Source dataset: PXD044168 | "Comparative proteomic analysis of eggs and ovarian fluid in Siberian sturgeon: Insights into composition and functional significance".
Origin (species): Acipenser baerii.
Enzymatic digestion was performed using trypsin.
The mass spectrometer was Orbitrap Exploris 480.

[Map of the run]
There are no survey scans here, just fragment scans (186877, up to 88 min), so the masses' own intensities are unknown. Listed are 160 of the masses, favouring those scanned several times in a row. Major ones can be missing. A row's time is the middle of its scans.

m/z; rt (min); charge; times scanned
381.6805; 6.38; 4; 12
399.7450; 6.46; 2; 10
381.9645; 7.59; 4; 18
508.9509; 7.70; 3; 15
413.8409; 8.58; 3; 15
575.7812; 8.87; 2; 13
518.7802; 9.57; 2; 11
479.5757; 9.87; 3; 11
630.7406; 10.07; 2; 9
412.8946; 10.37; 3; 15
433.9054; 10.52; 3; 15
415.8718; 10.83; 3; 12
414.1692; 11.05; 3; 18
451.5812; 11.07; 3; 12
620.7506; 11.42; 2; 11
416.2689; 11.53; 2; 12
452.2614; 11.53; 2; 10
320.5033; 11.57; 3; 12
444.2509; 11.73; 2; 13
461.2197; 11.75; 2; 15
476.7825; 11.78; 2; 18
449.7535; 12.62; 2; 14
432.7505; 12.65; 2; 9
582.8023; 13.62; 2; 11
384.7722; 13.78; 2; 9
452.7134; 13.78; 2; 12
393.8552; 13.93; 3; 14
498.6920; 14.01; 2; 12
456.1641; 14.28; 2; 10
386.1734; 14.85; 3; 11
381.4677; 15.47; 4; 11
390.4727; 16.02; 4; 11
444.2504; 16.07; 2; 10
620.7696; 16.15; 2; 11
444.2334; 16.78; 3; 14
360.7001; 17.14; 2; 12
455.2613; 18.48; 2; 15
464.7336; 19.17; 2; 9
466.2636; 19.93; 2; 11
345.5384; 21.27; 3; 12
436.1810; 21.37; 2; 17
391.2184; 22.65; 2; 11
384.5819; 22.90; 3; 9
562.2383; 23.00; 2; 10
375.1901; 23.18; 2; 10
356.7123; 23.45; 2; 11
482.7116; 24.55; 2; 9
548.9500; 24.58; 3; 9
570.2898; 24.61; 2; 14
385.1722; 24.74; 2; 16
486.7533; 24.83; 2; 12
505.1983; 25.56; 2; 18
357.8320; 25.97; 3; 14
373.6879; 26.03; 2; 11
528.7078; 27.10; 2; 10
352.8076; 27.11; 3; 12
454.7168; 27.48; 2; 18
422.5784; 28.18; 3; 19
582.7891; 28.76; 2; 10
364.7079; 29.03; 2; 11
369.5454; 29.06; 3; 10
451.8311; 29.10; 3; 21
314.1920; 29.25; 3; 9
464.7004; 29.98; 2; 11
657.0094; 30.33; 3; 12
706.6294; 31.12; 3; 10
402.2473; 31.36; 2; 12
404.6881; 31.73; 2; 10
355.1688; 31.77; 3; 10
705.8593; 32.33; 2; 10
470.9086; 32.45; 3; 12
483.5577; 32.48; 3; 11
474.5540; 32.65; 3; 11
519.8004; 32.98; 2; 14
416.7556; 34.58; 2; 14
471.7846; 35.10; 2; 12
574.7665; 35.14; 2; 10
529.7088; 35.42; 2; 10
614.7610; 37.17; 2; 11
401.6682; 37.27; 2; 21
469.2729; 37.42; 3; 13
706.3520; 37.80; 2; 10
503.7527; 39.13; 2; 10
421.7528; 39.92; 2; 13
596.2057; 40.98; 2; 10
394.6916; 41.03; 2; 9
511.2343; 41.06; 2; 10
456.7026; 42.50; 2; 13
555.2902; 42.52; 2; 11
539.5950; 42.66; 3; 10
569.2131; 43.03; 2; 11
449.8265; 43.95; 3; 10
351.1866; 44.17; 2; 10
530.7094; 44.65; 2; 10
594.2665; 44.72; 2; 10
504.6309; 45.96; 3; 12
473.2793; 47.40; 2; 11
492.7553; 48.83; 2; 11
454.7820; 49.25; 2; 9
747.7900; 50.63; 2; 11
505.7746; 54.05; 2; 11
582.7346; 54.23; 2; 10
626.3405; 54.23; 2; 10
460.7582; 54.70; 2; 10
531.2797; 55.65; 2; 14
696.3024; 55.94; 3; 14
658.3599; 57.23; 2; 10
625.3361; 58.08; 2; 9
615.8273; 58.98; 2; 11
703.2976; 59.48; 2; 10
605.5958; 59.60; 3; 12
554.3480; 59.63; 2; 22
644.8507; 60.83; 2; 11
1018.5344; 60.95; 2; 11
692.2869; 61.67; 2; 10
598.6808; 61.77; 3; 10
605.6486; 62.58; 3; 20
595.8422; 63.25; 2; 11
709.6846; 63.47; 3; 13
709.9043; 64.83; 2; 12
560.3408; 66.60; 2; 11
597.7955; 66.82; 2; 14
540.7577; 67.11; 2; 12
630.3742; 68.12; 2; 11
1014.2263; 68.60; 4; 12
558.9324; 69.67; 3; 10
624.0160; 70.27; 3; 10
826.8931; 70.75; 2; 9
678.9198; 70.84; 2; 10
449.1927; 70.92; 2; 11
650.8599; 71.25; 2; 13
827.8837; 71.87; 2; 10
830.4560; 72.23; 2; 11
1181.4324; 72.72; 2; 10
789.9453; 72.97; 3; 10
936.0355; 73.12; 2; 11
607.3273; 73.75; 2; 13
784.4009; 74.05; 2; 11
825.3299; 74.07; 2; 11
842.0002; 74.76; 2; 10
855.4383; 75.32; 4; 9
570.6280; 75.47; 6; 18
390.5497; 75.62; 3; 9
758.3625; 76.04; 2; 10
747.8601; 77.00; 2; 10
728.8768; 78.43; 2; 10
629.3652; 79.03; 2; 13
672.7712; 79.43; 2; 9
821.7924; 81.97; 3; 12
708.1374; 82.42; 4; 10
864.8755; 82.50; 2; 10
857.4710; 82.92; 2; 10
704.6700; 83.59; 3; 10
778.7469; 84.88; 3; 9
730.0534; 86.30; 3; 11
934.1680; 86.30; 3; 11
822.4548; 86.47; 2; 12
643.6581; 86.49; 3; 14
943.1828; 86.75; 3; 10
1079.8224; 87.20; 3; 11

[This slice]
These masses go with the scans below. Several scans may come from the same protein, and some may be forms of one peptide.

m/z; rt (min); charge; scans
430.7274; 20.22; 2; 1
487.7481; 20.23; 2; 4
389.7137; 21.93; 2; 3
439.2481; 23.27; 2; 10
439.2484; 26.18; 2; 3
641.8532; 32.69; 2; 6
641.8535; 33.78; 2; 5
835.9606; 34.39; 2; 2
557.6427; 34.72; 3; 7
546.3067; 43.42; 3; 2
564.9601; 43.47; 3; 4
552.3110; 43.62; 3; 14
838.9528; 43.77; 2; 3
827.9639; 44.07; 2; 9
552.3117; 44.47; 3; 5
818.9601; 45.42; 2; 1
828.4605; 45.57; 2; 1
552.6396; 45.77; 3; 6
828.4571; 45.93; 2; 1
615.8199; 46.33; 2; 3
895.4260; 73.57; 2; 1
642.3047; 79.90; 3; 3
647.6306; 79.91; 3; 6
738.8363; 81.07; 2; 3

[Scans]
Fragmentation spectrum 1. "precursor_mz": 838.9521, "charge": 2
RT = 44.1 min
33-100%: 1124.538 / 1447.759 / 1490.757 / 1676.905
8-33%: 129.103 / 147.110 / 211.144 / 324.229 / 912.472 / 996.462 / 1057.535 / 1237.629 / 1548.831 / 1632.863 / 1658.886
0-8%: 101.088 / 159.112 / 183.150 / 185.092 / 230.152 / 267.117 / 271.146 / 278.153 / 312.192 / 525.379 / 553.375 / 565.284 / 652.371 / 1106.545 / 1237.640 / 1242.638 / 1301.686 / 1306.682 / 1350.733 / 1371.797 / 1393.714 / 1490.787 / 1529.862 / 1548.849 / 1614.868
Fragment annotation: 147.110 -> y1 +K; 278.153 -> y2 +M; 1124.538 -> y10; 1237.629 -> y11 +L; 1350.733 -> y12 +L; 1447.759 -> y13 +P; 1548.831 -> y14 +T; 230.152 -> b2 +KT; 553.375 -> b5 +PLL; 129.103 -> y1-18; 1106.545 -> y10-18; 525.379 -> a5; 1676.905 -> parent; 183.150 -> int. PL-28; 211.144 -> int. PL; 312.192 -> int. TPL; 324.229 -> int. PLL
Proposed sequence: KTPLLPDSAQVNIMK with a sodium ion in place of a proton (+21.982 Da) (unlocalised)
Assignment confidence: tentative, 45%
Alternative assignments: KTPILPDSAQVNIMK with a sodium ion in place of a proton (+21.982 Da); the site is not settled (tentative, 45%)
The sequence fits with Ile and with Leu.

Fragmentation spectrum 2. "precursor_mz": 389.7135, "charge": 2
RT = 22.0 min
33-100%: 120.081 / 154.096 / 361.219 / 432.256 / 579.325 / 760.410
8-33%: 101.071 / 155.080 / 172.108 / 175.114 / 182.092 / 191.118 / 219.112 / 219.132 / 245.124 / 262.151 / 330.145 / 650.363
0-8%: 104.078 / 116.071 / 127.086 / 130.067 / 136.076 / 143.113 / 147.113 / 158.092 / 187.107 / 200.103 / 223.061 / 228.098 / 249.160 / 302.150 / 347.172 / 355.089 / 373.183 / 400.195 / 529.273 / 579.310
Fragment annotation: 262.151 -> y2 +SR; 361.219 -> y3 +V; 432.256 -> y4 +A; 579.325 -> y5 +F; 650.363 -> y6 +A; 200.103 -> b2 +QA; 347.172 -> b3 +F; 158.092 -> y1-17; 245.124 -> y2-17; 182.092 -> b2-18; 330.145 -> b3-17; 400.195 -> b4-18; 101.071 -> a1; 172.108 -> a2; 187.107 -> int. VS; 191.118 -> int. AF-28; 219.112 -> int. AF; 120.081 -> F immonium
Proposed sequence: QAFAVSR
Assignment confidence: confident, 99%

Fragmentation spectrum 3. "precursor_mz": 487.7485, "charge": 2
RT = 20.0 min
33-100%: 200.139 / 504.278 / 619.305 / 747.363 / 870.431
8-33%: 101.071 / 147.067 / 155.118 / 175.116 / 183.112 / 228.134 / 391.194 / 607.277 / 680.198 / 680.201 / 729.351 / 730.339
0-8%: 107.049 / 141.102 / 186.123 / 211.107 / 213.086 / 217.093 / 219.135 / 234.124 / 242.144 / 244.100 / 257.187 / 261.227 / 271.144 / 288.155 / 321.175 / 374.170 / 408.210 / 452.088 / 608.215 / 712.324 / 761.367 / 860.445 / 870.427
Fragment annotation: 391.194 -> y3 +SER; 504.278 -> y4 +L; 619.305 -> y5 +D; 747.363 -> y6 +Q; 860.445 -> y7 +L; 228.134 -> b2 +NL; 374.170 -> y3-17; 729.351 -> y6-18; 730.339 -> y6-17; 211.107 -> b2-17; 200.139 -> a2; 101.071 -> Q immonium
Proposed sequence: NLQDLSER
Assignment confidence: confident, 99%

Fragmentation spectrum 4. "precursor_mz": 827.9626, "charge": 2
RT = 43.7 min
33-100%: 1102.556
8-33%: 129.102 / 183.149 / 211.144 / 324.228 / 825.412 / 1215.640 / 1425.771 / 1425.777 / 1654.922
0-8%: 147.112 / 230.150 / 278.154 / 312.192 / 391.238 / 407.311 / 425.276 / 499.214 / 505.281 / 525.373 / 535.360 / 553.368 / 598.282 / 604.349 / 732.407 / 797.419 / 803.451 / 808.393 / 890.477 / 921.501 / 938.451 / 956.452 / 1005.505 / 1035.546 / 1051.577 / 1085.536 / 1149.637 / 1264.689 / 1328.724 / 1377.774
Fragment annotation: 147.112 -> y1 +K; 278.154 -> y2 +M; 391.238 -> y3 +I; 505.281 -> y4 +N; 604.349 -> y5 +V; 732.407 -> y6 +Q; 803.451 -> y7 +A; 890.477 -> y8 +S; 1005.505 -> y9 +D; 1102.556 -> y10 +P; 1215.640 -> y11 +L; 1328.724 -> y12 +L; 1425.777 -> y13 +P; 230.150 -> b2 +KT; 553.368 -> b5 +PLL; 1051.577 -> b10; 1264.689 -> b12 +VN; 1377.774 -> b13 +I; 129.102 -> y1-18; 1085.536 -> y10-17; 535.360 -> b5-18; 525.373 -> a5; 1654.922 -> parent; 183.149 -> int. PL-28; 211.144 -> int. PL; 312.192 -> int. TPL; 324.228 -> int. PLL; 425.276 -> int. TPLL; 499.214 -> int. PDSAQ; 598.282 -> int. PDSAQV
Proposed sequence: KTPLLPDSAQVNIMK
Assignment confidence: tentative, 50%
Alternative assignments: KTPILPDSAQVNIMK (tentative, 50%)
The sequence fits with Ile and with Leu.

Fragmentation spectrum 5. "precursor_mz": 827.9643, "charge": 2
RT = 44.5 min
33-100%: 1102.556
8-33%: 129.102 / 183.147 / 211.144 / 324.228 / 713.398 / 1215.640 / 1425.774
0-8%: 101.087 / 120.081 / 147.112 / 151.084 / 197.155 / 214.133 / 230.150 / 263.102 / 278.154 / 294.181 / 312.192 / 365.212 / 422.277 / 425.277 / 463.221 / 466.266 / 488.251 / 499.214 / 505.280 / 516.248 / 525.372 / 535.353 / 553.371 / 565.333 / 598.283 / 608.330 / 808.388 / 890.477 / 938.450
Fragment annotation: 147.112 -> y1 +K; 278.154 -> y2 +M; 505.280 -> y4 +NI; 890.477 -> y8; 1102.556 -> y10 +PD; 1215.640 -> y11 +L; 1425.774 -> y13 +PL; 713.398 -> y13^2; 230.150 -> b2 +KT; 553.371 -> b5 +PLL; 129.102 -> y1-18; 488.251 -> y4-17; 422.277 -> b4-18; 525.372 -> a5; 183.147 -> int. PL-28; 211.144 -> int. PL; 294.181 -> int. TPL-18; 312.192 -> int. TPL; 324.228 -> int. PLL; 425.277 -> int. TPLL; 499.214 -> int. PDSAQ; 598.283 -> int. PDSAQV
Proposed sequence: KTPLLPDSAQVNIMK
Assignment confidence: tentative, 50%
Alternative assignments: KTPILPDSAQVNIMK (tentative, 50%)
The sequence fits with Ile and with Leu.

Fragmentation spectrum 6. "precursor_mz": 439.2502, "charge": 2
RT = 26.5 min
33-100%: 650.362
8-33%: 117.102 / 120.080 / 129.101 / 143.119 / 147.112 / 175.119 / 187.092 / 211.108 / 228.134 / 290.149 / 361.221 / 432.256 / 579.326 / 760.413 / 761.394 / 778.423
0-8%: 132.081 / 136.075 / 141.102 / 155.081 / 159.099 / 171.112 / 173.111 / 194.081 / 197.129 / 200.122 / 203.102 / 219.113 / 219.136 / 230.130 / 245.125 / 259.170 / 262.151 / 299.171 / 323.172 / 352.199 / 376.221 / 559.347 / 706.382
Compared with scan 2, this peptide measures about 99.07 Da heavier. Recurring here: that scan's y2, y3, y4, y5 and y6. Shifted by that mass: scan 2's b2 to 299.171 (b3 here).
Fragment annotation: 175.119 -> y1 +R; 262.151 -> y2 +S; 361.221 -> y3 +V; 432.256 -> y4 +A; 579.326 -> y5 +F; 650.362 -> y6 +A; 778.423 -> y7 +Q; 228.134 -> b2 +VQ; 299.171 -> b3 +A; 245.125 -> y2-17; 760.413 -> y7-18; 761.394 -> y7-17; 211.108 -> b2-17; 143.119 -> int. AV-28; 171.112 -> int. AV; 219.113 -> int. AF; 290.149 -> int. AFA; 120.080 -> F immonium
Proposed sequence: VQAFAVSR
Assignment confidence: confident, 99%

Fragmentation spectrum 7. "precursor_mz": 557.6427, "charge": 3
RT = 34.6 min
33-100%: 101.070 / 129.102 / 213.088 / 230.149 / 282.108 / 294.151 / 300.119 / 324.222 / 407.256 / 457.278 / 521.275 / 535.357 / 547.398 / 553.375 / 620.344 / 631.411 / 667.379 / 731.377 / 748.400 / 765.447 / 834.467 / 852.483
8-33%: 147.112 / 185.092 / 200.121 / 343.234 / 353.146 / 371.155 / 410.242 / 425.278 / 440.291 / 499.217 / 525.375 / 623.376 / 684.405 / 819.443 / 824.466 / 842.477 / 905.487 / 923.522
Fragment annotation: 147.112 -> y1 +K; 294.151 -> y2 +M[Oxidation]; 521.275 -> y4 +NI; 620.344 -> y5 +V; 748.400 -> y6 +Q; 819.443 -> y7 +A; 230.149 -> b2 +KT; 440.291 -> b4 +PL; 553.375 -> b5 +L; 765.447 -> b7 +PD; 852.483 -> b8 +S; 923.522 -> b9 +A; 129.102 -> y1-18; 343.234 -> y3-64; 457.278 -> y4-64; 684.405 -> y6-64; 731.377 -> y6-17; 842.477 -> y8-64; 535.357 -> b5-18; 834.467 -> b8-18; 525.375 -> a5; 185.092 -> int. PD-28; 213.088 -> int. PD; 282.108 -> int. PDS-18; 300.119 -> int. PDS; 371.155 -> int. PDSA; 425.278 -> int. TPLL; 499.217 -> int. PDSAQ; 101.070 -> Q immonium
Proposed sequence: KTPLLPDSAQVNIM[Oxidation]K
Assignment confidence: tentative, 50%
Alternative assignments: KTPILPDSAQVNIM[Oxidation]K (tentative, 50%)
The sequence fits with Ile and with Leu.

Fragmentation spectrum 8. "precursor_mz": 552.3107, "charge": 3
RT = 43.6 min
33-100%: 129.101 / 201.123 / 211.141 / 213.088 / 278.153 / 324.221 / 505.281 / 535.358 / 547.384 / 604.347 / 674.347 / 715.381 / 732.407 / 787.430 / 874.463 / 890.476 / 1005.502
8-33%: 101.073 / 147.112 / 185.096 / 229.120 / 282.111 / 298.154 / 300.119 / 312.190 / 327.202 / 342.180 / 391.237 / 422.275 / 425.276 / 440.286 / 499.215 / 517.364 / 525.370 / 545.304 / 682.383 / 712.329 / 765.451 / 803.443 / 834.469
Fragment annotation: 147.112 -> y1 +K; 278.153 -> y2 +M; 391.237 -> y3 +I; 505.281 -> y4 +N; 604.347 -> y5 +V; 732.407 -> y6 +Q; 803.443 -> y7 +A; 890.476 -> y8 +S; 1005.502 -> y9 +D; 327.202 -> b3 +KTP; 440.286 -> b4 +L; 765.451 -> b7 +LPD; 129.101 -> y1-18; 715.381 -> y6-17; 422.275 -> b4-18; 535.358 -> b5-18; 834.469 -> b8-18; 282.111 -> int. PDS-18; 300.119 -> int. PDS; 312.190 -> int. TPL; 425.276 -> int. TPLL; 499.215 -> int. PDSAQ
Proposed sequence: KTPLLPDSAQVNIMK
Assignment confidence: tentative, 50%
Alternative assignments: KTPILPDSAQVNIMK (tentative, 50%)
The sequence fits with Ile and with Leu.

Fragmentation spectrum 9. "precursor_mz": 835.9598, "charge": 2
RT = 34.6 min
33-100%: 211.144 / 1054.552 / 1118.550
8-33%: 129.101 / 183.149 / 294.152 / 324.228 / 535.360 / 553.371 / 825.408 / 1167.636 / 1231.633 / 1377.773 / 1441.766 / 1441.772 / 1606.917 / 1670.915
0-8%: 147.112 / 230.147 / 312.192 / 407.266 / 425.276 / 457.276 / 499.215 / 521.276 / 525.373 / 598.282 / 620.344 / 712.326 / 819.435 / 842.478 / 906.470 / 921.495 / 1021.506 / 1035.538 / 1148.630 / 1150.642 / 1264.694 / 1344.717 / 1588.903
Fragment annotation: 147.112 -> y1 +K; 294.152 -> y2 +M[Oxidation]; 521.276 -> y4 +NI; 620.344 -> y5 +V; 819.435 -> y7 +AQ; 906.470 -> y8 +S; 1021.506 -> y9 +D; 1118.550 -> y10 +P; 1231.633 -> y11 +L; 1344.717 -> y12 +L; 1441.772 -> y13 +P; 230.147 -> b2 +KT; 553.371 -> b5 +PLL; 1150.642 -> b11; 1264.694 -> b12 +N; 1377.773 -> b13 +I; 129.101 -> y1-18; 457.276 -> y4-64; 842.478 -> y8-64; 1054.552 -> y10-64; 1167.636 -> y11-64; 535.360 -> b5-18; 525.373 -> a5; 1670.915 -> parent; 183.149 -> int. PL-28; 211.144 -> int. PL; 312.192 -> int. TPL; 324.228 -> int. PLL; 425.276 -> int. TPLL; 499.215 -> int. PDSAQ; 598.282 -> int. PDSAQV
Proposed sequence: KTPLLPDSAQVNIM[Oxidation]K
Assignment confidence: tentative, 50%
Alternative assignments: KTPILPDSAQVNIM[Oxidation]K (tentative, 50%)
The sequence fits with Ile and with Leu.

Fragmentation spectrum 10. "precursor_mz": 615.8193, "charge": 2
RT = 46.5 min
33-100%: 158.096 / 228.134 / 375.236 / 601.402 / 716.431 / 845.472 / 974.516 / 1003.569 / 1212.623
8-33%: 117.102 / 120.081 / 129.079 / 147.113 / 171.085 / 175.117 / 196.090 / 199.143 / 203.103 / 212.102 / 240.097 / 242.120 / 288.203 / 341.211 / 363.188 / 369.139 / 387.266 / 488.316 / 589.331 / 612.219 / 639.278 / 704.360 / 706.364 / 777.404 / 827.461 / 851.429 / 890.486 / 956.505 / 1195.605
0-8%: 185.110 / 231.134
Fragment annotation: 175.117 -> y1 +R; 288.203 -> y2 +L; 375.236 -> y3 +S; 488.316 -> y4 +L; 601.402 -> y5 +L; 716.431 -> y6 +D; 845.472 -> y7 +E; 974.516 -> y8 +E; 827.461 -> y7-18; 956.505 -> y8-18; 240.097 -> b2-17; 369.139 -> b3-17
Proposed sequence: QQEEDLLSLR
Assignment confidence: confident, 99%

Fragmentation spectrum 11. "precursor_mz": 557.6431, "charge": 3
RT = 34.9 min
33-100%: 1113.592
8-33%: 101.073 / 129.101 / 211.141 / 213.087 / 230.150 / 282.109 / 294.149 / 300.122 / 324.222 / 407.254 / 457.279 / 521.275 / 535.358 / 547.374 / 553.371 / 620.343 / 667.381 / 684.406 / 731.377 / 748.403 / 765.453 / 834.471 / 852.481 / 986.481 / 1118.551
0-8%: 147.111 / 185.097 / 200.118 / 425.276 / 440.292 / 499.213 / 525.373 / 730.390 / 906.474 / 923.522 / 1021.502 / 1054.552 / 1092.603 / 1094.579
Fragment annotation: 147.111 -> y1 +K; 294.149 -> y2 +M[Oxidation]; 521.275 -> y4 +NI; 620.343 -> y5 +V; 748.403 -> y6 +Q; 906.474 -> y8 +SA; 1021.502 -> y9 +D; 1118.551 -> y10 +P; 230.150 -> b2 +KT; 440.292 -> b4 +PL; 553.371 -> b5 +L; 765.453 -> b7 +PD; 852.481 -> b8 +S; 923.522 -> b9 +A; 457.279 -> y4-64; 684.406 -> y6-64; 731.377 -> y6-17; 1054.552 -> y10-64; 535.358 -> b5-18; 834.471 -> b8-18; 525.373 -> a5; 282.109 -> int. PDS-18; 300.122 -> int. PDS; 425.276 -> int. TPLL; 499.213 -> int. PDSAQ
Proposed sequence: KTPLLPDSAQVNIM[Oxidation]K
Assignment confidence: tentative, 50%
Alternative assignments: KTPILPDSAQVNIM[Oxidation]K (tentative, 50%)
The sequence fits with Ile and with Leu.

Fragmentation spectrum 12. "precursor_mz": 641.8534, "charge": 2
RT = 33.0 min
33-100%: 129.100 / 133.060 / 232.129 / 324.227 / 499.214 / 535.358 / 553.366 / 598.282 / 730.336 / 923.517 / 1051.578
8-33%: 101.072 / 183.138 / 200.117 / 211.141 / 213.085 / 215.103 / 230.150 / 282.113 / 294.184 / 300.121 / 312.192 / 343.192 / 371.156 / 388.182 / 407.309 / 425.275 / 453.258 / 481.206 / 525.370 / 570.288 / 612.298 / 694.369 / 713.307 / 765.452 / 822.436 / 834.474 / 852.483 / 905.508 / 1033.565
Fragment annotation: 133.060 -> y1 +N; 232.129 -> y2 +V; 730.336 -> y7; 230.150 -> b2 +KT; 553.366 -> b5 +PLL; 765.452 -> b7 +PD; 852.483 -> b8 +S; 923.517 -> b9 +A; 1051.578 -> b10 +Q; 215.103 -> y2-17; 713.307 -> y7-17; 535.358 -> b5-18; 834.474 -> b8-18; 905.508 -> b9-18; 453.258 -> b9-18^2; 1033.565 -> b10-18; 213.085 -> int. PD; 300.121 -> int. PDS; 312.192 -> int. TPL; 324.227 -> int. PLL; 371.156 -> int. PDSA; 425.275 -> int. TPLL; 499.214 -> int. PDSAQ; 598.282 -> int. PDSAQV; 101.072 -> Q immonium
Proposed sequence: KTPLLPDSAQVN
Assignment confidence: tentative, 50%
Alternative assignments: KTPILPDSAQVN (tentative, 50%)
The sequence fits with Ile and with Leu.

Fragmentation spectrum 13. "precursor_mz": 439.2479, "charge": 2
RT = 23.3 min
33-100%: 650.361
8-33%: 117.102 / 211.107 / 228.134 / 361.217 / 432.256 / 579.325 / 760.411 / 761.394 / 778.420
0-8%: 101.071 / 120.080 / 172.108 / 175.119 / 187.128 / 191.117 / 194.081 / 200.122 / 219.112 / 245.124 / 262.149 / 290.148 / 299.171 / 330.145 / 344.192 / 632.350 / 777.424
The same precursor as scan 6, but 3 min earlier. Shared peaks include scan 6's b3, y1, y2, y3, y4, y5, y6 and y7.
Fragment annotation: 175.119 -> y1 +R; 262.149 -> y2 +S; 361.217 -> y3 +V; 432.256 -> y4 +A; 579.325 -> y5 +F; 650.361 -> y6 +A; 778.420 -> y7 +Q; 228.134 -> b2 +VQ; 299.171 -> b3 +A; 245.124 -> y2-17; 344.192 -> y3-17; 632.350 -> y6-18; 760.411 -> y7-18; 761.394 -> y7-17; 211.107 -> b2-17; 191.117 -> int. AF-28; 219.112 -> int. AF; 290.148 -> int. AFA; 101.071 -> Q immonium; 120.080 -> F immonium
Proposed sequence: VQAFAVSR
Assignment confidence: confident, 99%

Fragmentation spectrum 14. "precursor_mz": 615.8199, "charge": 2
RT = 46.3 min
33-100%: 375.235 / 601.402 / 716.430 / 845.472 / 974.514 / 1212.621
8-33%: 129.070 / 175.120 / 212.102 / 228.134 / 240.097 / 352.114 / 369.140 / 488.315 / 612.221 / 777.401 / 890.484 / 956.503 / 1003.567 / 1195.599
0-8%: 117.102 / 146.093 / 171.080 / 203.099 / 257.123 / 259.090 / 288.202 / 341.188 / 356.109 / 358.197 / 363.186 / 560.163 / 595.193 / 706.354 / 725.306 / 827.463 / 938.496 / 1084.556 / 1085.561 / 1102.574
The same precursor as scan 10 and at about the same time. Recurring here: that scan's y1, y2, y3, y4, y5, y6, y7 and y8.
Fragment annotation: 175.120 -> y1 +R; 288.202 -> y2 +L; 375.235 -> y3 +S; 488.315 -> y4 +L; 601.402 -> y5 +L; 716.430 -> y6 +D; 845.472 -> y7 +E; 974.514 -> y8 +E; 1102.574 -> y9 +Q; 257.123 -> b2 +QQ; 827.463 -> y7-18; 956.503 -> y8-18; 1084.556 -> y9-18; 240.097 -> b2-17; 369.140 -> b3-17; 612.221 -> b5-18; 725.306 -> b6-18; 259.090 -> int. EE; 1085.561 -> y9-18 M+1
Proposed sequence: QQEEDLLSLR
Assignment confidence: confident, 99%

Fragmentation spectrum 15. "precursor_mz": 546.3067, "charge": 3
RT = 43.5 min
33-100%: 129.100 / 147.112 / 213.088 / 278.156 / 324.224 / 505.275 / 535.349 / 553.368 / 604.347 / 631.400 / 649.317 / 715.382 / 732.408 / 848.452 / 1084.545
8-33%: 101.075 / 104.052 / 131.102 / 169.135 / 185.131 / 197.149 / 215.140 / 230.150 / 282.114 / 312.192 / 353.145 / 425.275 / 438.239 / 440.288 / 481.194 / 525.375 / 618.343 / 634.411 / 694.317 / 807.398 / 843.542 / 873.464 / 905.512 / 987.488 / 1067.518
Fragment annotation: 147.112 -> y1 +K; 278.156 -> y2 +M; 505.275 -> y4 +NI; 604.347 -> y5 +V; 732.408 -> y6 +Q; 987.488 -> y9 +D[Dehydrated]SA; 1084.545 -> y10 +P; 230.150 -> b2 +KT; 440.288 -> b4 +PL; 553.368 -> b5 +L; 905.512 -> b9; 715.382 -> y6-17; 873.464 -> y8-17; 1067.518 -> y10-17; 525.375 -> a5; 312.192 -> int. TPL; 353.145 -> int. PD[Dehydrated]SA; 425.275 -> int. TPLL; 104.052 -> M immonium
Proposed sequence: KTPLLPD[Dehydrated]SAQVNIMK
Assignment confidence: doubtful, 35%
Alternative assignments: KTPILPD[Dehydrated]SAQVNIMK (doubtful, 35%); KTPLLPDS[Dehydrated]AQVNIMK (doubtful, 15%)

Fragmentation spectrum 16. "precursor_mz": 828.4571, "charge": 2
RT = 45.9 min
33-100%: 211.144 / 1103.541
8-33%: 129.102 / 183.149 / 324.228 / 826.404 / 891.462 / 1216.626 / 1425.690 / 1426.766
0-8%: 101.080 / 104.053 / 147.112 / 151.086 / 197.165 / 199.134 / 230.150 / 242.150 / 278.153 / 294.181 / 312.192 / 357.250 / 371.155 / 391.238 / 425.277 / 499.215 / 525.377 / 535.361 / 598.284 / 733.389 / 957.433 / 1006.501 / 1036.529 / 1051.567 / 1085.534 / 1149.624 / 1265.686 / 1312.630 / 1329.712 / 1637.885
Fragment annotation: 147.112 -> y1 +K; 278.153 -> y2 +M; 391.238 -> y3 +I; 733.389 -> y6 +QVN[Deamidated]; 891.462 -> y8 +SA; 1006.501 -> y9 +D; 1103.541 -> y10 +P; 1216.626 -> y11 +L; 1329.712 -> y12 +L; 1426.766 -> y13 +P; 230.150 -> b2 +KT; 1051.567 -> b10; 1265.686 -> b12 +VN[Deamidated]; 129.102 -> y1-18; 1085.534 -> y10-18; 535.361 -> b5-18; 183.149 -> int. PL-28; 211.144 -> int. PL; 294.181 -> int. TPL-18; 312.192 -> int. TPL; 324.228 -> int. PLL; 371.155 -> int. PDSA; 425.277 -> int. TPLL; 499.215 -> int. PDSAQ; 598.284 -> int. PDSAQV; 104.053 -> M immonium
Proposed sequence: KTPLLPDSAQVN[Deamidated]IMK
Assignment confidence: tentative, 50%
Alternative assignments: KTPILPDSAQVN[Deamidated]IMK (tentative, 50%)
The sequence fits with Ile and with Leu.

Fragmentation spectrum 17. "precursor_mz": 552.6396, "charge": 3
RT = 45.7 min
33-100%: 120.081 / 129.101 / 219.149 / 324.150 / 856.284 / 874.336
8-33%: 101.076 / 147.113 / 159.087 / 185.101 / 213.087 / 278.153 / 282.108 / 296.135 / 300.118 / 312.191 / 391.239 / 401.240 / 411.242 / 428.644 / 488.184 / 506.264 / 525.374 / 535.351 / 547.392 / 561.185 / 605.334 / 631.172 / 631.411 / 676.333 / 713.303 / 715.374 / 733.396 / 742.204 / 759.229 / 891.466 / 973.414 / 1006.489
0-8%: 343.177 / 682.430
Fragment annotation: 147.113 -> y1 +K; 278.153 -> y2 +M; 391.239 -> y3 +I; 506.264 -> y4 +N[Deamidated]; 605.334 -> y5 +V; 733.396 -> y6 +Q; 891.466 -> y8 +SA; 1006.489 -> y9 +D; 535.351 -> b5-18
Proposed sequence: KTPLLPDSAQVN[Deamidated]IMK
Assignment confidence: tentative, 50%
Alternative assignments: KTPILPDSAQVN[Deamidated]IMK (tentative, 50%)
The sequence fits with Ile and with Leu.

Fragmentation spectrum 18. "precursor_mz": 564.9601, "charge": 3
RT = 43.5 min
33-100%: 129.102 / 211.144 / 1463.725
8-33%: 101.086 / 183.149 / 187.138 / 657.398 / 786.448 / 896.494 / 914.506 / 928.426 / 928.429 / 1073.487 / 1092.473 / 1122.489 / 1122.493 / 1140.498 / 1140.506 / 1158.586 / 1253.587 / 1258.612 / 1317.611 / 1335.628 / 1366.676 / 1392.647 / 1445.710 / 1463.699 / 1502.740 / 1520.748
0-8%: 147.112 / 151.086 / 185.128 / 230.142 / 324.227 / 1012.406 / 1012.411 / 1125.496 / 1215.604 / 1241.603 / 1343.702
Fragment annotation: 147.112 -> y1 +K; 1140.506 -> y10; 1253.587 -> y11 +L; 1366.676 -> y12 +L; 1463.725 -> y13 +P; 129.102 -> y1-18; 1122.493 -> y10-18; 1445.710 -> y13-18; 324.227 -> int. PLL
Proposed sequence: KTPLLPDSAQVNIMK and a calcium ion in place of two protons (+37.947 Da), position not fixed by the fragments
Assignment confidence: doubtful, 20%
Alternative assignments: KTPILPDSAQVNIMK + a calcium ion in place of two protons (+37.947 Da) (site open) (doubtful, 20%)
The sequence fits with Ile and with Leu.

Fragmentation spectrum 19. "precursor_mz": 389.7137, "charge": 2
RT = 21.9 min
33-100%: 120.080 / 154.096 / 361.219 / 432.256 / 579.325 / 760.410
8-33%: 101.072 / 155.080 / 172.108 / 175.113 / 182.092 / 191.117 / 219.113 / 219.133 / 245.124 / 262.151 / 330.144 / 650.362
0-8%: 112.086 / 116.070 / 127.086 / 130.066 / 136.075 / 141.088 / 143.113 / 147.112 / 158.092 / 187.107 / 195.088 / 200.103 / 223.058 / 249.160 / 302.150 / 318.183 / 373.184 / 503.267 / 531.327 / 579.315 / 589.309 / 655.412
Same precursor as scan 2 and at about the same time. The peaks in common include scan 2's b2, y2, y3, y4, y5 and y6.
Fragment annotation: 262.151 -> y2 +SR; 361.219 -> y3 +V; 432.256 -> y4 +A; 579.325 -> y5 +F; 650.362 -> y6 +A; 200.103 -> b2 +QA; 158.092 -> y1-17; 245.124 -> y2-17; 182.092 -> b2-18; 330.144 -> b3-17; 101.072 -> a1; 172.108 -> a2; 187.107 -> int. VS; 191.117 -> int. AF-28; 219.113 -> int. AF; 318.183 -> int. FAV; 112.086 -> R-17 immonium; 120.080 -> F immonium
Proposed sequence: QAFAVSR
Assignment confidence: confident, 99%

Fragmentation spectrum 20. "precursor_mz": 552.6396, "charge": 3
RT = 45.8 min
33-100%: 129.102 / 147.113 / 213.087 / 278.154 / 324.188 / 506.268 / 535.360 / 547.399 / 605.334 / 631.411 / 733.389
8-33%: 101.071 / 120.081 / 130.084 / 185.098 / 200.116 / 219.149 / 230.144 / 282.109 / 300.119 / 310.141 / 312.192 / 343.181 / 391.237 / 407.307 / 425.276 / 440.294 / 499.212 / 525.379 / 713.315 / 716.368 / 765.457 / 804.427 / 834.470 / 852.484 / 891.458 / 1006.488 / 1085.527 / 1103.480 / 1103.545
Fragment annotation: 147.113 -> y1 +K; 278.154 -> y2 +M; 391.237 -> y3 +I; 506.268 -> y4 +N[Deamidated]; 605.334 -> y5 +V; 733.389 -> y6 +Q; 804.427 -> y7 +A; 891.458 -> y8 +S; 1006.488 -> y9 +D; 1103.545 -> y10 +P; 440.294 -> b4; 765.457 -> b7 +LPD; 852.484 -> b8 +S; 129.102 -> y1-18; 130.084 -> y1-17; 716.368 -> y6-17; 1085.527 -> y10-18; 535.360 -> b5-18; 834.470 -> b8-18; 213.087 -> int. PD; 282.109 -> int. PDS-18; 300.119 -> int. PDS; 312.192 -> int. TPL; 425.276 -> int. TPLL; 499.212 -> int. PDSAQ; 101.071 -> Q immonium
Proposed sequence: KTPLLPDSAQVN[Deamidated]IMK
Assignment confidence: tentative, 50%
Alternative assignments: KTPILPDSAQVN[Deamidated]IMK (tentative, 50%)
The sequence fits with Ile and with Leu.

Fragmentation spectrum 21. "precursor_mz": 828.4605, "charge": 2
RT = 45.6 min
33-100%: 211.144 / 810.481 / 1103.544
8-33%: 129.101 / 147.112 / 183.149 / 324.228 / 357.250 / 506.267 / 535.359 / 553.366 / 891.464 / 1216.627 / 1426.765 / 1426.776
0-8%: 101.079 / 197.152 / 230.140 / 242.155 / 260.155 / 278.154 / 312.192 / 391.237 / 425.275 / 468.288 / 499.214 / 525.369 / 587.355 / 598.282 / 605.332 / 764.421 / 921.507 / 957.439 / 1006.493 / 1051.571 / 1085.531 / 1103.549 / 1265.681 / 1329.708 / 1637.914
Fragment annotation: 147.112 -> y1 +K; 278.154 -> y2 +M; 391.237 -> y3 +I; 506.267 -> y4 +N[Deamidated]; 605.332 -> y5 +V; 891.464 -> y8 +SAQ; 1006.493 -> y9 +D; 1103.544 -> y10 +P; 1216.627 -> y11 +L; 1329.708 -> y12 +L; 1426.765 -> y13 +P; 764.421 -> y14^2 +T; 553.366 -> b5; 1051.571 -> b10; 1265.681 -> b12 +VN[Deamidated]; 129.101 -> y1-18; 1085.531 -> y10-18; 535.359 -> b5-18; 183.149 -> int. PL-28; 211.144 -> int. PL; 312.192 -> int. TPL; 324.228 -> int. PLL; 425.275 -> int. TPLL; 499.214 -> int. PDSAQ; 598.282 -> int. PDSAQV
Proposed sequence: KTPLLPDSAQVN[Deamidated]IMK
Assignment confidence: tentative, 45%
Alternative assignments: KTPILPDSAQVN[Deamidated]IMK (tentative, 45%)
The sequence fits with Ile and with Leu.

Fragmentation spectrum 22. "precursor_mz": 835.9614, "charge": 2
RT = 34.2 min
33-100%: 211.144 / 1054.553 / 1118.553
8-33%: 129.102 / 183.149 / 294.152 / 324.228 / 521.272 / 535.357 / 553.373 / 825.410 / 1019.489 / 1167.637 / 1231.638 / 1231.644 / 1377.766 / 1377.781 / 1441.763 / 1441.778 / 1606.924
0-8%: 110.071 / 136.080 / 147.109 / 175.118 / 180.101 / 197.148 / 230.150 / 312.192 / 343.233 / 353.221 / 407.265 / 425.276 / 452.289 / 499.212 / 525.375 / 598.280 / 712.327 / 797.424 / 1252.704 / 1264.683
Fragment annotation: 294.152 -> y2 +M[Oxidation]K; 521.272 -> y4 +NI; 1118.553 -> y10; 1231.638 -> y11 +L; 1441.778 -> y13 +PL; 230.150 -> b2 +KT; 553.373 -> b5 +PLL; 1264.683 -> b12; 1377.781 -> b13 +I; 129.102 -> y1-18; 343.233 -> y3-64; 1054.553 -> y10-64; 1167.637 -> y11-64; 535.357 -> b5-18; 525.375 -> a5; 312.192 -> int. TPL; 324.228 -> int. PLL; 425.276 -> int. TPLL; 499.212 -> int. PDSAQ; 598.280 -> int. PDSAQV
Proposed sequence: KTPLLPDSAQVNIM[Oxidation]K
Assignment confidence: tentative, 45%
Alternative assignments: KTPILPDSAQVNIM[Oxidation]K (tentative, 45%)
The sequence fits with Ile and with Leu.

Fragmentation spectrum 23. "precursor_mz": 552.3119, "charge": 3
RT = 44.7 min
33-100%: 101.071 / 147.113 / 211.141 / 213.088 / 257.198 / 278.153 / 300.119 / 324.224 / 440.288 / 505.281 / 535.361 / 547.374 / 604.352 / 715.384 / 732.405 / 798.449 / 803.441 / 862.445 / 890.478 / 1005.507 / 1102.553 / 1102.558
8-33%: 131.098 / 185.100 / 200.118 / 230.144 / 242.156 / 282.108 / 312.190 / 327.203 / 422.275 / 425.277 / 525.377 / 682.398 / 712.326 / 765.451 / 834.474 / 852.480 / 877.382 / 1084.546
Fragment annotation: 147.113 -> y1 +K; 278.153 -> y2 +M; 505.281 -> y4 +NI; 604.352 -> y5 +V; 732.405 -> y6 +Q; 803.441 -> y7 +A; 890.478 -> y8 +S; 1005.507 -> y9 +D; 1102.558 -> y10 +P; 327.203 -> b3 +KTP; 440.288 -> b4 +L; 765.451 -> b7 +LPD; 852.480 -> b8 +S; 715.384 -> y6-17; 1084.546 -> y10-18; 422.275 -> b4-18; 535.361 -> b5-18; 834.474 -> b8-18; 213.088 -> int. PD; 282.108 -> int. PDS-18; 300.119 -> int. PDS; 312.190 -> int. TPL; 425.277 -> int. TPLL; 101.071 -> Q immonium
Proposed sequence: KTPLLPDSAQVNIMK
Assignment confidence: tentative, 50%
Alternative assignments: KTPILPDSAQVNIMK (tentative, 50%)
The sequence fits with Ile and with Leu.

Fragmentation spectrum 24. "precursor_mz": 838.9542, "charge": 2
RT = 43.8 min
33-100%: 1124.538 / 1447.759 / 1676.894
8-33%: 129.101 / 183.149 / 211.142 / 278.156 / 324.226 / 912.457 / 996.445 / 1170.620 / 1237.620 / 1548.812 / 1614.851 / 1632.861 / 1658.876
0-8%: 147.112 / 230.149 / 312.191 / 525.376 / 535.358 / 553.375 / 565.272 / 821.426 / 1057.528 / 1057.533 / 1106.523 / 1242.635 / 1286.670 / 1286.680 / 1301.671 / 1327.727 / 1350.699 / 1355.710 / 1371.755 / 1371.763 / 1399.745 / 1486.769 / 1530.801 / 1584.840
Fragment annotation: 147.112 -> y1 +K; 278.156 -> y2 +M; 1124.538 -> y10; 1237.620 -> y11 +L; 1350.699 -> y12 +L; 1447.759 -> y13 +P; 1548.812 -> y14 +T; 230.149 -> b2 +KT; 553.375 -> b5 +PLL; 1286.670 -> b12; 1399.745 -> b13 +I; 1530.801 -> b14 +M; 129.101 -> y1-18; 1106.523 -> y10-18; 535.358 -> b5-18; 525.376 -> a5; 1371.763 -> a13; 1676.894 -> parent; 183.149 -> int. PL-28; 211.142 -> int. PL; 312.191 -> int. TPL; 324.226 -> int. PLL
Proposed sequence: KTPLLPDSAQVNIMK plus a sodium ion in place of a proton (+21.982 Da), site not determined
Assignment confidence: tentative, 45%
Alternative assignments: KTPILPDSAQVNIMK, carrying a sodium ion in place of a proton (+21.982 Da) at an undetermined site (tentative, 45%)
The sequence fits with Ile and with Leu.

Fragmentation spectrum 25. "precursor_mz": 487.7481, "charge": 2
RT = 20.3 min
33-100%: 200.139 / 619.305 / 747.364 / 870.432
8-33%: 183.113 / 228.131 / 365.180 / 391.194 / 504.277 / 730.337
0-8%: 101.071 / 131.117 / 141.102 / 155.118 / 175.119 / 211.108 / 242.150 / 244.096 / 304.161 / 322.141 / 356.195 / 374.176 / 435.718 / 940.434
Same precursor as scan 3 and at about the same time. Shared peaks include scan 3's b2, y3, y4, y5 and y6.
Fragment annotation: 175.119 -> y1 +R; 304.161 -> y2 +E; 391.194 -> y3 +S; 504.277 -> y4 +L; 619.305 -> y5 +D; 747.364 -> y6 +Q; 228.131 -> b2 +NL; 356.195 -> b3 +Q; 730.337 -> y6-17; 365.180 -> y6-18^2; 211.108 -> b2-17; 200.139 -> a2; 242.150 -> int. LQ; 101.071 -> Q immonium
Proposed sequence: NLQDLSER
Assignment confidence: confident, 99%

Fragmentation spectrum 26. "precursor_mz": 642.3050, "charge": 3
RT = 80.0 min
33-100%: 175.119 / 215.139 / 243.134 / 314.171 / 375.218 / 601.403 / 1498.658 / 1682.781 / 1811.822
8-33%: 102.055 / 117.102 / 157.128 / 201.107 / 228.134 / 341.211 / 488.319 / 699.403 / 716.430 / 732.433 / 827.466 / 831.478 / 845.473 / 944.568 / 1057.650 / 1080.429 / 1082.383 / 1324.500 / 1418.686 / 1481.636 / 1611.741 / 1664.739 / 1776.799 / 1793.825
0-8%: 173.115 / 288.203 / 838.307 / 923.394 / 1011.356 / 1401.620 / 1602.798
Compared with scan 14, this peptide measures about 694.27 Da heavier. The peaks in common include that scan's y1, y2, y4, y5, y6 and y7.
Fragment annotation: 175.119 -> y1 +R; 288.203 -> y2 +L; 488.319 -> y4 +LS; 601.403 -> y5 +L; 716.430 -> y6 +D; 845.473 -> y7 +E; 1401.620 -> y11; 1498.658 -> y12 +P; 1611.741 -> y13 +L; 1682.781 -> y14 +A; 1811.822 -> y15 +E; 243.134 -> b2 +LE; 314.171 -> b3 +A; 699.403 -> y6-17; 827.466 -> y7-18; 1481.636 -> y12-17; 1793.825 -> y15-18; 215.139 -> a2; 102.055 -> E immonium
Proposed sequence: LEALPC[Methylthio]QQEEDLLSLR, carrying a sodium ion in place of a proton (+21.982 Da) at an undetermined site
Assignment confidence: fairly confident, 90%

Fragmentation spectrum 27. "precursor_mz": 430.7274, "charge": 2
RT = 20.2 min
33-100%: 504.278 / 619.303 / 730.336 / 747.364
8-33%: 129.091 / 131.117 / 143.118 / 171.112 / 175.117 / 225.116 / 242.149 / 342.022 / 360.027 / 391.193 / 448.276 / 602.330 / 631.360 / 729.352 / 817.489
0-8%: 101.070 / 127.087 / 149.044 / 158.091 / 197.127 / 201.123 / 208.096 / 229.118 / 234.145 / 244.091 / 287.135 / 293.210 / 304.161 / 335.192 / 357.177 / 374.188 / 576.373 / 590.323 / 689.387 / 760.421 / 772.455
Against scan 25, the neutral mass is about 114.04 Da lighter. Shared peaks include that scan's y1, y2, y3, y4, y5 and y6. Shifted by that mass: scan 25's b3 to 242.149 (b2 here).
Fragment annotation: 175.117 -> y1 +R; 304.161 -> y2 +E; 391.193 -> y3 +S; 504.278 -> y4 +L; 619.303 -> y5 +D; 747.364 -> y6 +Q; 374.188 -> y6^2; 242.149 -> b2 +LQ; 357.177 -> b3 +D; 158.091 -> y1-17; 287.135 -> y2-17; 729.352 -> y6-18; 730.336 -> y6-17; 201.123 -> int. LS; 229.118 -> int. DL; 244.091 -> int. QD; 101.070 -> Q immonium
Proposed sequence: LQDLSER
Assignment confidence: leaning, 80%
Alternative assignments: LQDLTDR (doubtful, 20%)
More than one peptide fits the precursor and some of the fragments.

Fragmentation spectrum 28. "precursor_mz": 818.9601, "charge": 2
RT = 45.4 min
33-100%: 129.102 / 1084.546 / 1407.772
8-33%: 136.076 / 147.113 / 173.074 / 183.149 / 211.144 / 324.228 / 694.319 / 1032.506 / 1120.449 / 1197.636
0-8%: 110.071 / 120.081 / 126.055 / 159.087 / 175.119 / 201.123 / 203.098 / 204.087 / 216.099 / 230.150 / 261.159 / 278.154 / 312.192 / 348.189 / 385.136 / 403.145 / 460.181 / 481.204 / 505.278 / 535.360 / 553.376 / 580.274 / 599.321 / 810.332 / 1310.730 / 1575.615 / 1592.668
Fragment annotation: 147.113 -> y1 +K; 278.154 -> y2 +M; 505.278 -> y4 +NI; 1084.546 -> y10; 1197.636 -> y11 +L; 599.321 -> y11^2; 1310.730 -> y12 +L; 1407.772 -> y13 +P; 230.150 -> b2 +KT; 553.376 -> b5 +PLL; 129.102 -> y1-18; 535.360 -> b5-18; 183.149 -> int. PL-28; 211.144 -> int. PL; 312.192 -> int. TPL; 324.228 -> int. PLL; 481.204 -> int. PD[Dehydrated]SAQ; 580.274 -> int. PD[Dehydrated]SAQV
Proposed sequence: KTPLLPD[Dehydrated]SAQVNIMK
Assignment confidence: doubtful, 35%
Alternative assignments: KTPILPD[Dehydrated]SAQVNIMK (doubtful, 35%); KTPLLPDS[Dehydrated]AQVNIMK (doubtful, 15%)

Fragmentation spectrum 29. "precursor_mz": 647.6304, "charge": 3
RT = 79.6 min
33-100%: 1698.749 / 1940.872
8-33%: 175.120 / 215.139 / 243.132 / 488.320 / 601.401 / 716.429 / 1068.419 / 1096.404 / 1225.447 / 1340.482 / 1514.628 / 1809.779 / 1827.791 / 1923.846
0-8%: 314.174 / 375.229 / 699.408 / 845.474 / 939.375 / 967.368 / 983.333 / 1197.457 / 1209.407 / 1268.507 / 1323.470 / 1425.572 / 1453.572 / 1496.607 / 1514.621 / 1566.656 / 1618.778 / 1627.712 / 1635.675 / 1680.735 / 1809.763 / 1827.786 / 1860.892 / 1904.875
Against scan 26, the neutral mass is about 15.98 Da heavier. Recurring here: scan 26's b2, b3, y1, y4, y5, y6 and y7. Moved by the same mass: that scan's y12 to 1514.628, y13 to 1627.712, y14 to 1698.749, y15 to 1827.791.
Fragment annotation: 175.120 -> y1 +R; 375.229 -> y3 +SL; 488.320 -> y4 +L; 601.401 -> y5 +L; 716.429 -> y6 +D; 845.474 -> y7 +E; 1514.628 -> y12; 1627.712 -> y13 +L; 1698.749 -> y14 +A; 1827.791 -> y15 +E; 243.132 -> b2 +LE; 314.174 -> b3 +A; 1096.404 -> b9; 1225.447 -> b10 +E; 1340.482 -> b11 +D; 1453.572 -> b12 +L; 1566.656 -> b13 +L; 699.408 -> y6-17; 1496.607 -> y12-18; 1680.735 -> y14-18; 1809.779 -> y15-18; 1323.470 -> b11-17; 1635.675 -> b14-18; 215.139 -> a2; 1068.419 -> a9; 1197.457 -> a10; 1425.572 -> a12; 1940.872 -> parent
Proposed sequence: LEALPC[Methylthio]QQEEDLLSLR plus a calcium ion in place of two protons (+37.947 Da), site not determined
Assignment confidence: fairly confident, 90%

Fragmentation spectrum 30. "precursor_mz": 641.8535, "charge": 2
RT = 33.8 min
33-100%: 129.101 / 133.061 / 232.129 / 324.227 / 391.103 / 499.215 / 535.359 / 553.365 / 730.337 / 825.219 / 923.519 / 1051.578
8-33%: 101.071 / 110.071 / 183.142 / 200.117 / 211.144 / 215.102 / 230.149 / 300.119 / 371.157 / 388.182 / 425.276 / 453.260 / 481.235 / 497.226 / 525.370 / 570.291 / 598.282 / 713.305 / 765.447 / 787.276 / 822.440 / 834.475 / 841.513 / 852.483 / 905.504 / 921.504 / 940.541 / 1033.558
Fragment annotation: 133.061 -> y1 +N; 232.129 -> y2 +V; 730.337 -> y7; 230.149 -> b2 +KT; 553.365 -> b5 +PLL; 765.447 -> b7 +PD; 852.483 -> b8 +S; 923.519 -> b9 +A; 1051.578 -> b10 +Q; 215.102 -> y2-17; 713.305 -> y7-17; 535.359 -> b5-18; 834.475 -> b8-18; 905.504 -> b9-18; 453.260 -> b9-18^2; 1033.558 -> b10-18; 211.144 -> int. PL; 300.119 -> int. PDS; 324.227 -> int. PLL; 371.157 -> int. PDSA; 425.276 -> int. TPLL; 499.215 -> int. PDSAQ; 598.282 -> int. PDSAQV; 101.071 -> Q immonium
Proposed sequence: KTPLLPDSAQVN
Assignment confidence: tentative, 50%
Alternative assignments: KTPILPDSAQVN (tentative, 50%)
The sequence fits with Ile and with Leu.

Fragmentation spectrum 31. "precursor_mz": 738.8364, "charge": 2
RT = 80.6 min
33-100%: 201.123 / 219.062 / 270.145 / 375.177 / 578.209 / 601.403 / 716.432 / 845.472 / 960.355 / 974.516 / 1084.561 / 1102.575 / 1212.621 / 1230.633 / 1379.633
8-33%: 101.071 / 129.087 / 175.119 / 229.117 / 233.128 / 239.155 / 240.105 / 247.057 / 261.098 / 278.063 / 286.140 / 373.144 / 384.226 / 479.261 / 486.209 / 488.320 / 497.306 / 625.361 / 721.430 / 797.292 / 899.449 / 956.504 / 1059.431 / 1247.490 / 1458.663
Relative to scan 14, this peptide measures about 246.03 Da heavier. The peaks in common include scan 14's y1, y4, y5, y6, y7, y8 and y9.
Fragment annotation: 175.119 -> y1 +R; 488.320 -> y4 +LSL; 601.403 -> y5 +L; 716.432 -> y6 +D; 845.472 -> y7 +E; 974.516 -> y8 +E; 1102.575 -> y9 +Q; 1230.633 -> y10 +Q; 1379.633 -> y11 +C[Methylthio]; 247.057 -> b2 +PC[Methylthio]; 956.504 -> y8-18; 1084.561 -> y9-18; 1212.621 -> y10-18; 219.062 -> a2; 201.123 -> int. LS; 229.117 -> int. DL; 278.063 -> int. C[Methylthio]Q; 101.071 -> Q immonium
Proposed sequence: PC[Methylthio]QQEEDLLSLR
Assignment confidence: fairly confident, 90%

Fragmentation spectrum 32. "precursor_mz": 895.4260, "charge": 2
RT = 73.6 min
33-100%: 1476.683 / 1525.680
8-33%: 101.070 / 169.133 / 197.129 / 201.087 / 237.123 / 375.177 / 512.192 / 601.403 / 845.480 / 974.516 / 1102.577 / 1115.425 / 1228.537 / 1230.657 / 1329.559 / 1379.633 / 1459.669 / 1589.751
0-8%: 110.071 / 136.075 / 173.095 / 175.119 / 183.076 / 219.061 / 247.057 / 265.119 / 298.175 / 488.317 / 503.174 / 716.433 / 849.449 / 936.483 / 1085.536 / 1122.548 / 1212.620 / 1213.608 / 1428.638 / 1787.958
Relative to scan 31, this peptide measures about 313.18 Da heavier. The peaks in common include that scan's y1, y4, y5, y6, y7, y8, y9 and y11.
Fragment annotation: 175.119 -> y1 +R; 488.317 -> y4 +LSL; 601.403 -> y5 +L; 716.433 -> y6 +D; 845.480 -> y7 +E; 974.516 -> y8 +E; 1102.577 -> y9 +Q; 1379.633 -> y11 +C[Methylthio]Q; 1476.683 -> y12 +P; 1589.751 -> y13 +L; 201.087 -> b2 +EA; 1085.536 -> y9-17; 1212.620 -> y10-18; 1213.608 -> y10-17; 1459.669 -> y12-17; 183.076 -> b2-18; 173.095 -> a2; 219.061 -> int. PC[Methylthio]-28; 247.057 -> int. PC[Methylthio]; 503.174 -> int. PC[Methylthio]QQ; 101.070 -> Q immonium
Proposed sequence: EALPC[Methylthio]QQEEDLLSLR
Assignment confidence: confident, 99%

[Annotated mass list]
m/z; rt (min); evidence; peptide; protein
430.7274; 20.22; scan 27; LQDLSER (uncertain); Vitellogenin-like (A0AAD8G1Q3), if the peptide is right
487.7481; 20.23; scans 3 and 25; NLQDLSER; Vitellogenin-like (A0AAD8G1Q3)
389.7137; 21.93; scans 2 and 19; QAFAVSR; Vitellogenin-like (A0AAD8G1Q3)
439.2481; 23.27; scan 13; VQAFAVSR; Vitellogenin-like (A0AAD8G1Q3)
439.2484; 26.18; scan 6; VQAFAVSR; Vitellogenin-like (A0AAD8G1Q3)
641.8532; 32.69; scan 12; KTPLLPDSAQVN (I or L uncertain); Vitellogenin-like (A0AAD8G1Q3)
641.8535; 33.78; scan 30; KTPLLPDSAQVN (I or L uncertain); Vitellogenin-like (A0AAD8G1Q3)
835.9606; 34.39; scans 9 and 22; KTPLLPDSAQVNIM[Oxidation]K (I or L uncertain); Vitellogenin-like (A0AAD8G1Q3)
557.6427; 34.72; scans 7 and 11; KTPLLPDSAQVNIM[Oxidation]K (I or L uncertain); Vitellogenin-like (A0AAD8G1Q3)
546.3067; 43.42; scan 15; KTPLLPD[Dehydrated]SAQVNIMK (site uncertain); Vitellogenin-like (A0AAD8G1Q3)
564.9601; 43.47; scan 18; KTPLLPDSAQVNIMK with a calcium ion in place of two protons (+37.947 Da); the site is not settled (only a guess); Vitellogenin-like (A0AAD8G1Q3), if the peptide is right
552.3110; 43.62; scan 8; KTPLLPDSAQVNIMK (I or L uncertain); Vitellogenin-like (A0AAD8G1Q3)
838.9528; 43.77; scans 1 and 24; KTPLLPDSAQVNIMK with a sodium ion in place of a proton (+21.982 Da) (unlocalised) (I or L uncertain); Vitellogenin-like (A0AAD8G1Q3)
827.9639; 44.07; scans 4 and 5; KTPLLPDSAQVNIMK (I or L uncertain); Vitellogenin-like (A0AAD8G1Q3)
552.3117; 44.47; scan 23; KTPLLPDSAQVNIMK (I or L uncertain); Vitellogenin-like (A0AAD8G1Q3)
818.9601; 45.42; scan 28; KTPLLPD[Dehydrated]SAQVNIMK (site uncertain); Vitellogenin-like (A0AAD8G1Q3)
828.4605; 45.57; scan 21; KTPLLPDSAQVN[Deamidated]IMK (I or L uncertain); Vitellogenin-like (A0AAD8G1Q3)
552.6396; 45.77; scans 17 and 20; KTPLLPDSAQVN[Deamidated]IMK (I or L uncertain); Vitellogenin-like (A0AAD8G1Q3)
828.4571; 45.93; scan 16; KTPLLPDSAQVN[Deamidated]IMK (I or L uncertain); Vitellogenin-like (A0AAD8G1Q3)
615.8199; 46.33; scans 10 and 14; QQEEDLLSLR; Vitellogenin-like (A0AAD8G1Q3)
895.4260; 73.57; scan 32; EALPC[Methylthio]QQEEDLLSLR; Vitellogenin-like (A0AAD8G1Q3)
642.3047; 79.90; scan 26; LEALPC[Methylthio]QQEEDLLSLR, carrying a sodium ion in place of a proton (+21.982 Da) at an undetermined site; Vitellogenin-like (A0AAD8G1Q3)
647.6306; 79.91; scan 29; LEALPC[Methylthio]QQEEDLLSLR, carrying a calcium ion in place of two protons (+37.947 Da) at an undetermined site; Vitellogenin-like (A0AAD8G1Q3)
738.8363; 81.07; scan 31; PC[Methylthio]QQEEDLLSLR; Vitellogenin-like (A0AAD8G1Q3)

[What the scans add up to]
- Scans 1, 2, 3, 4, 5, 6, 7, 8, 9, 10, 11, 12, 13, 14, 15, 16, 17, 19, 20, 21, 22, 23, 24, 25, 26, 28, 29, 30, 31 and 32: 9 peptides of Vitellogenin-like (AOXY_G13922, A0AAD8G1Q3, Acipenser oxyrinchus). These scans cover residues 893-939 of its 1749 residues. Scans 18 and 27 may belong here too.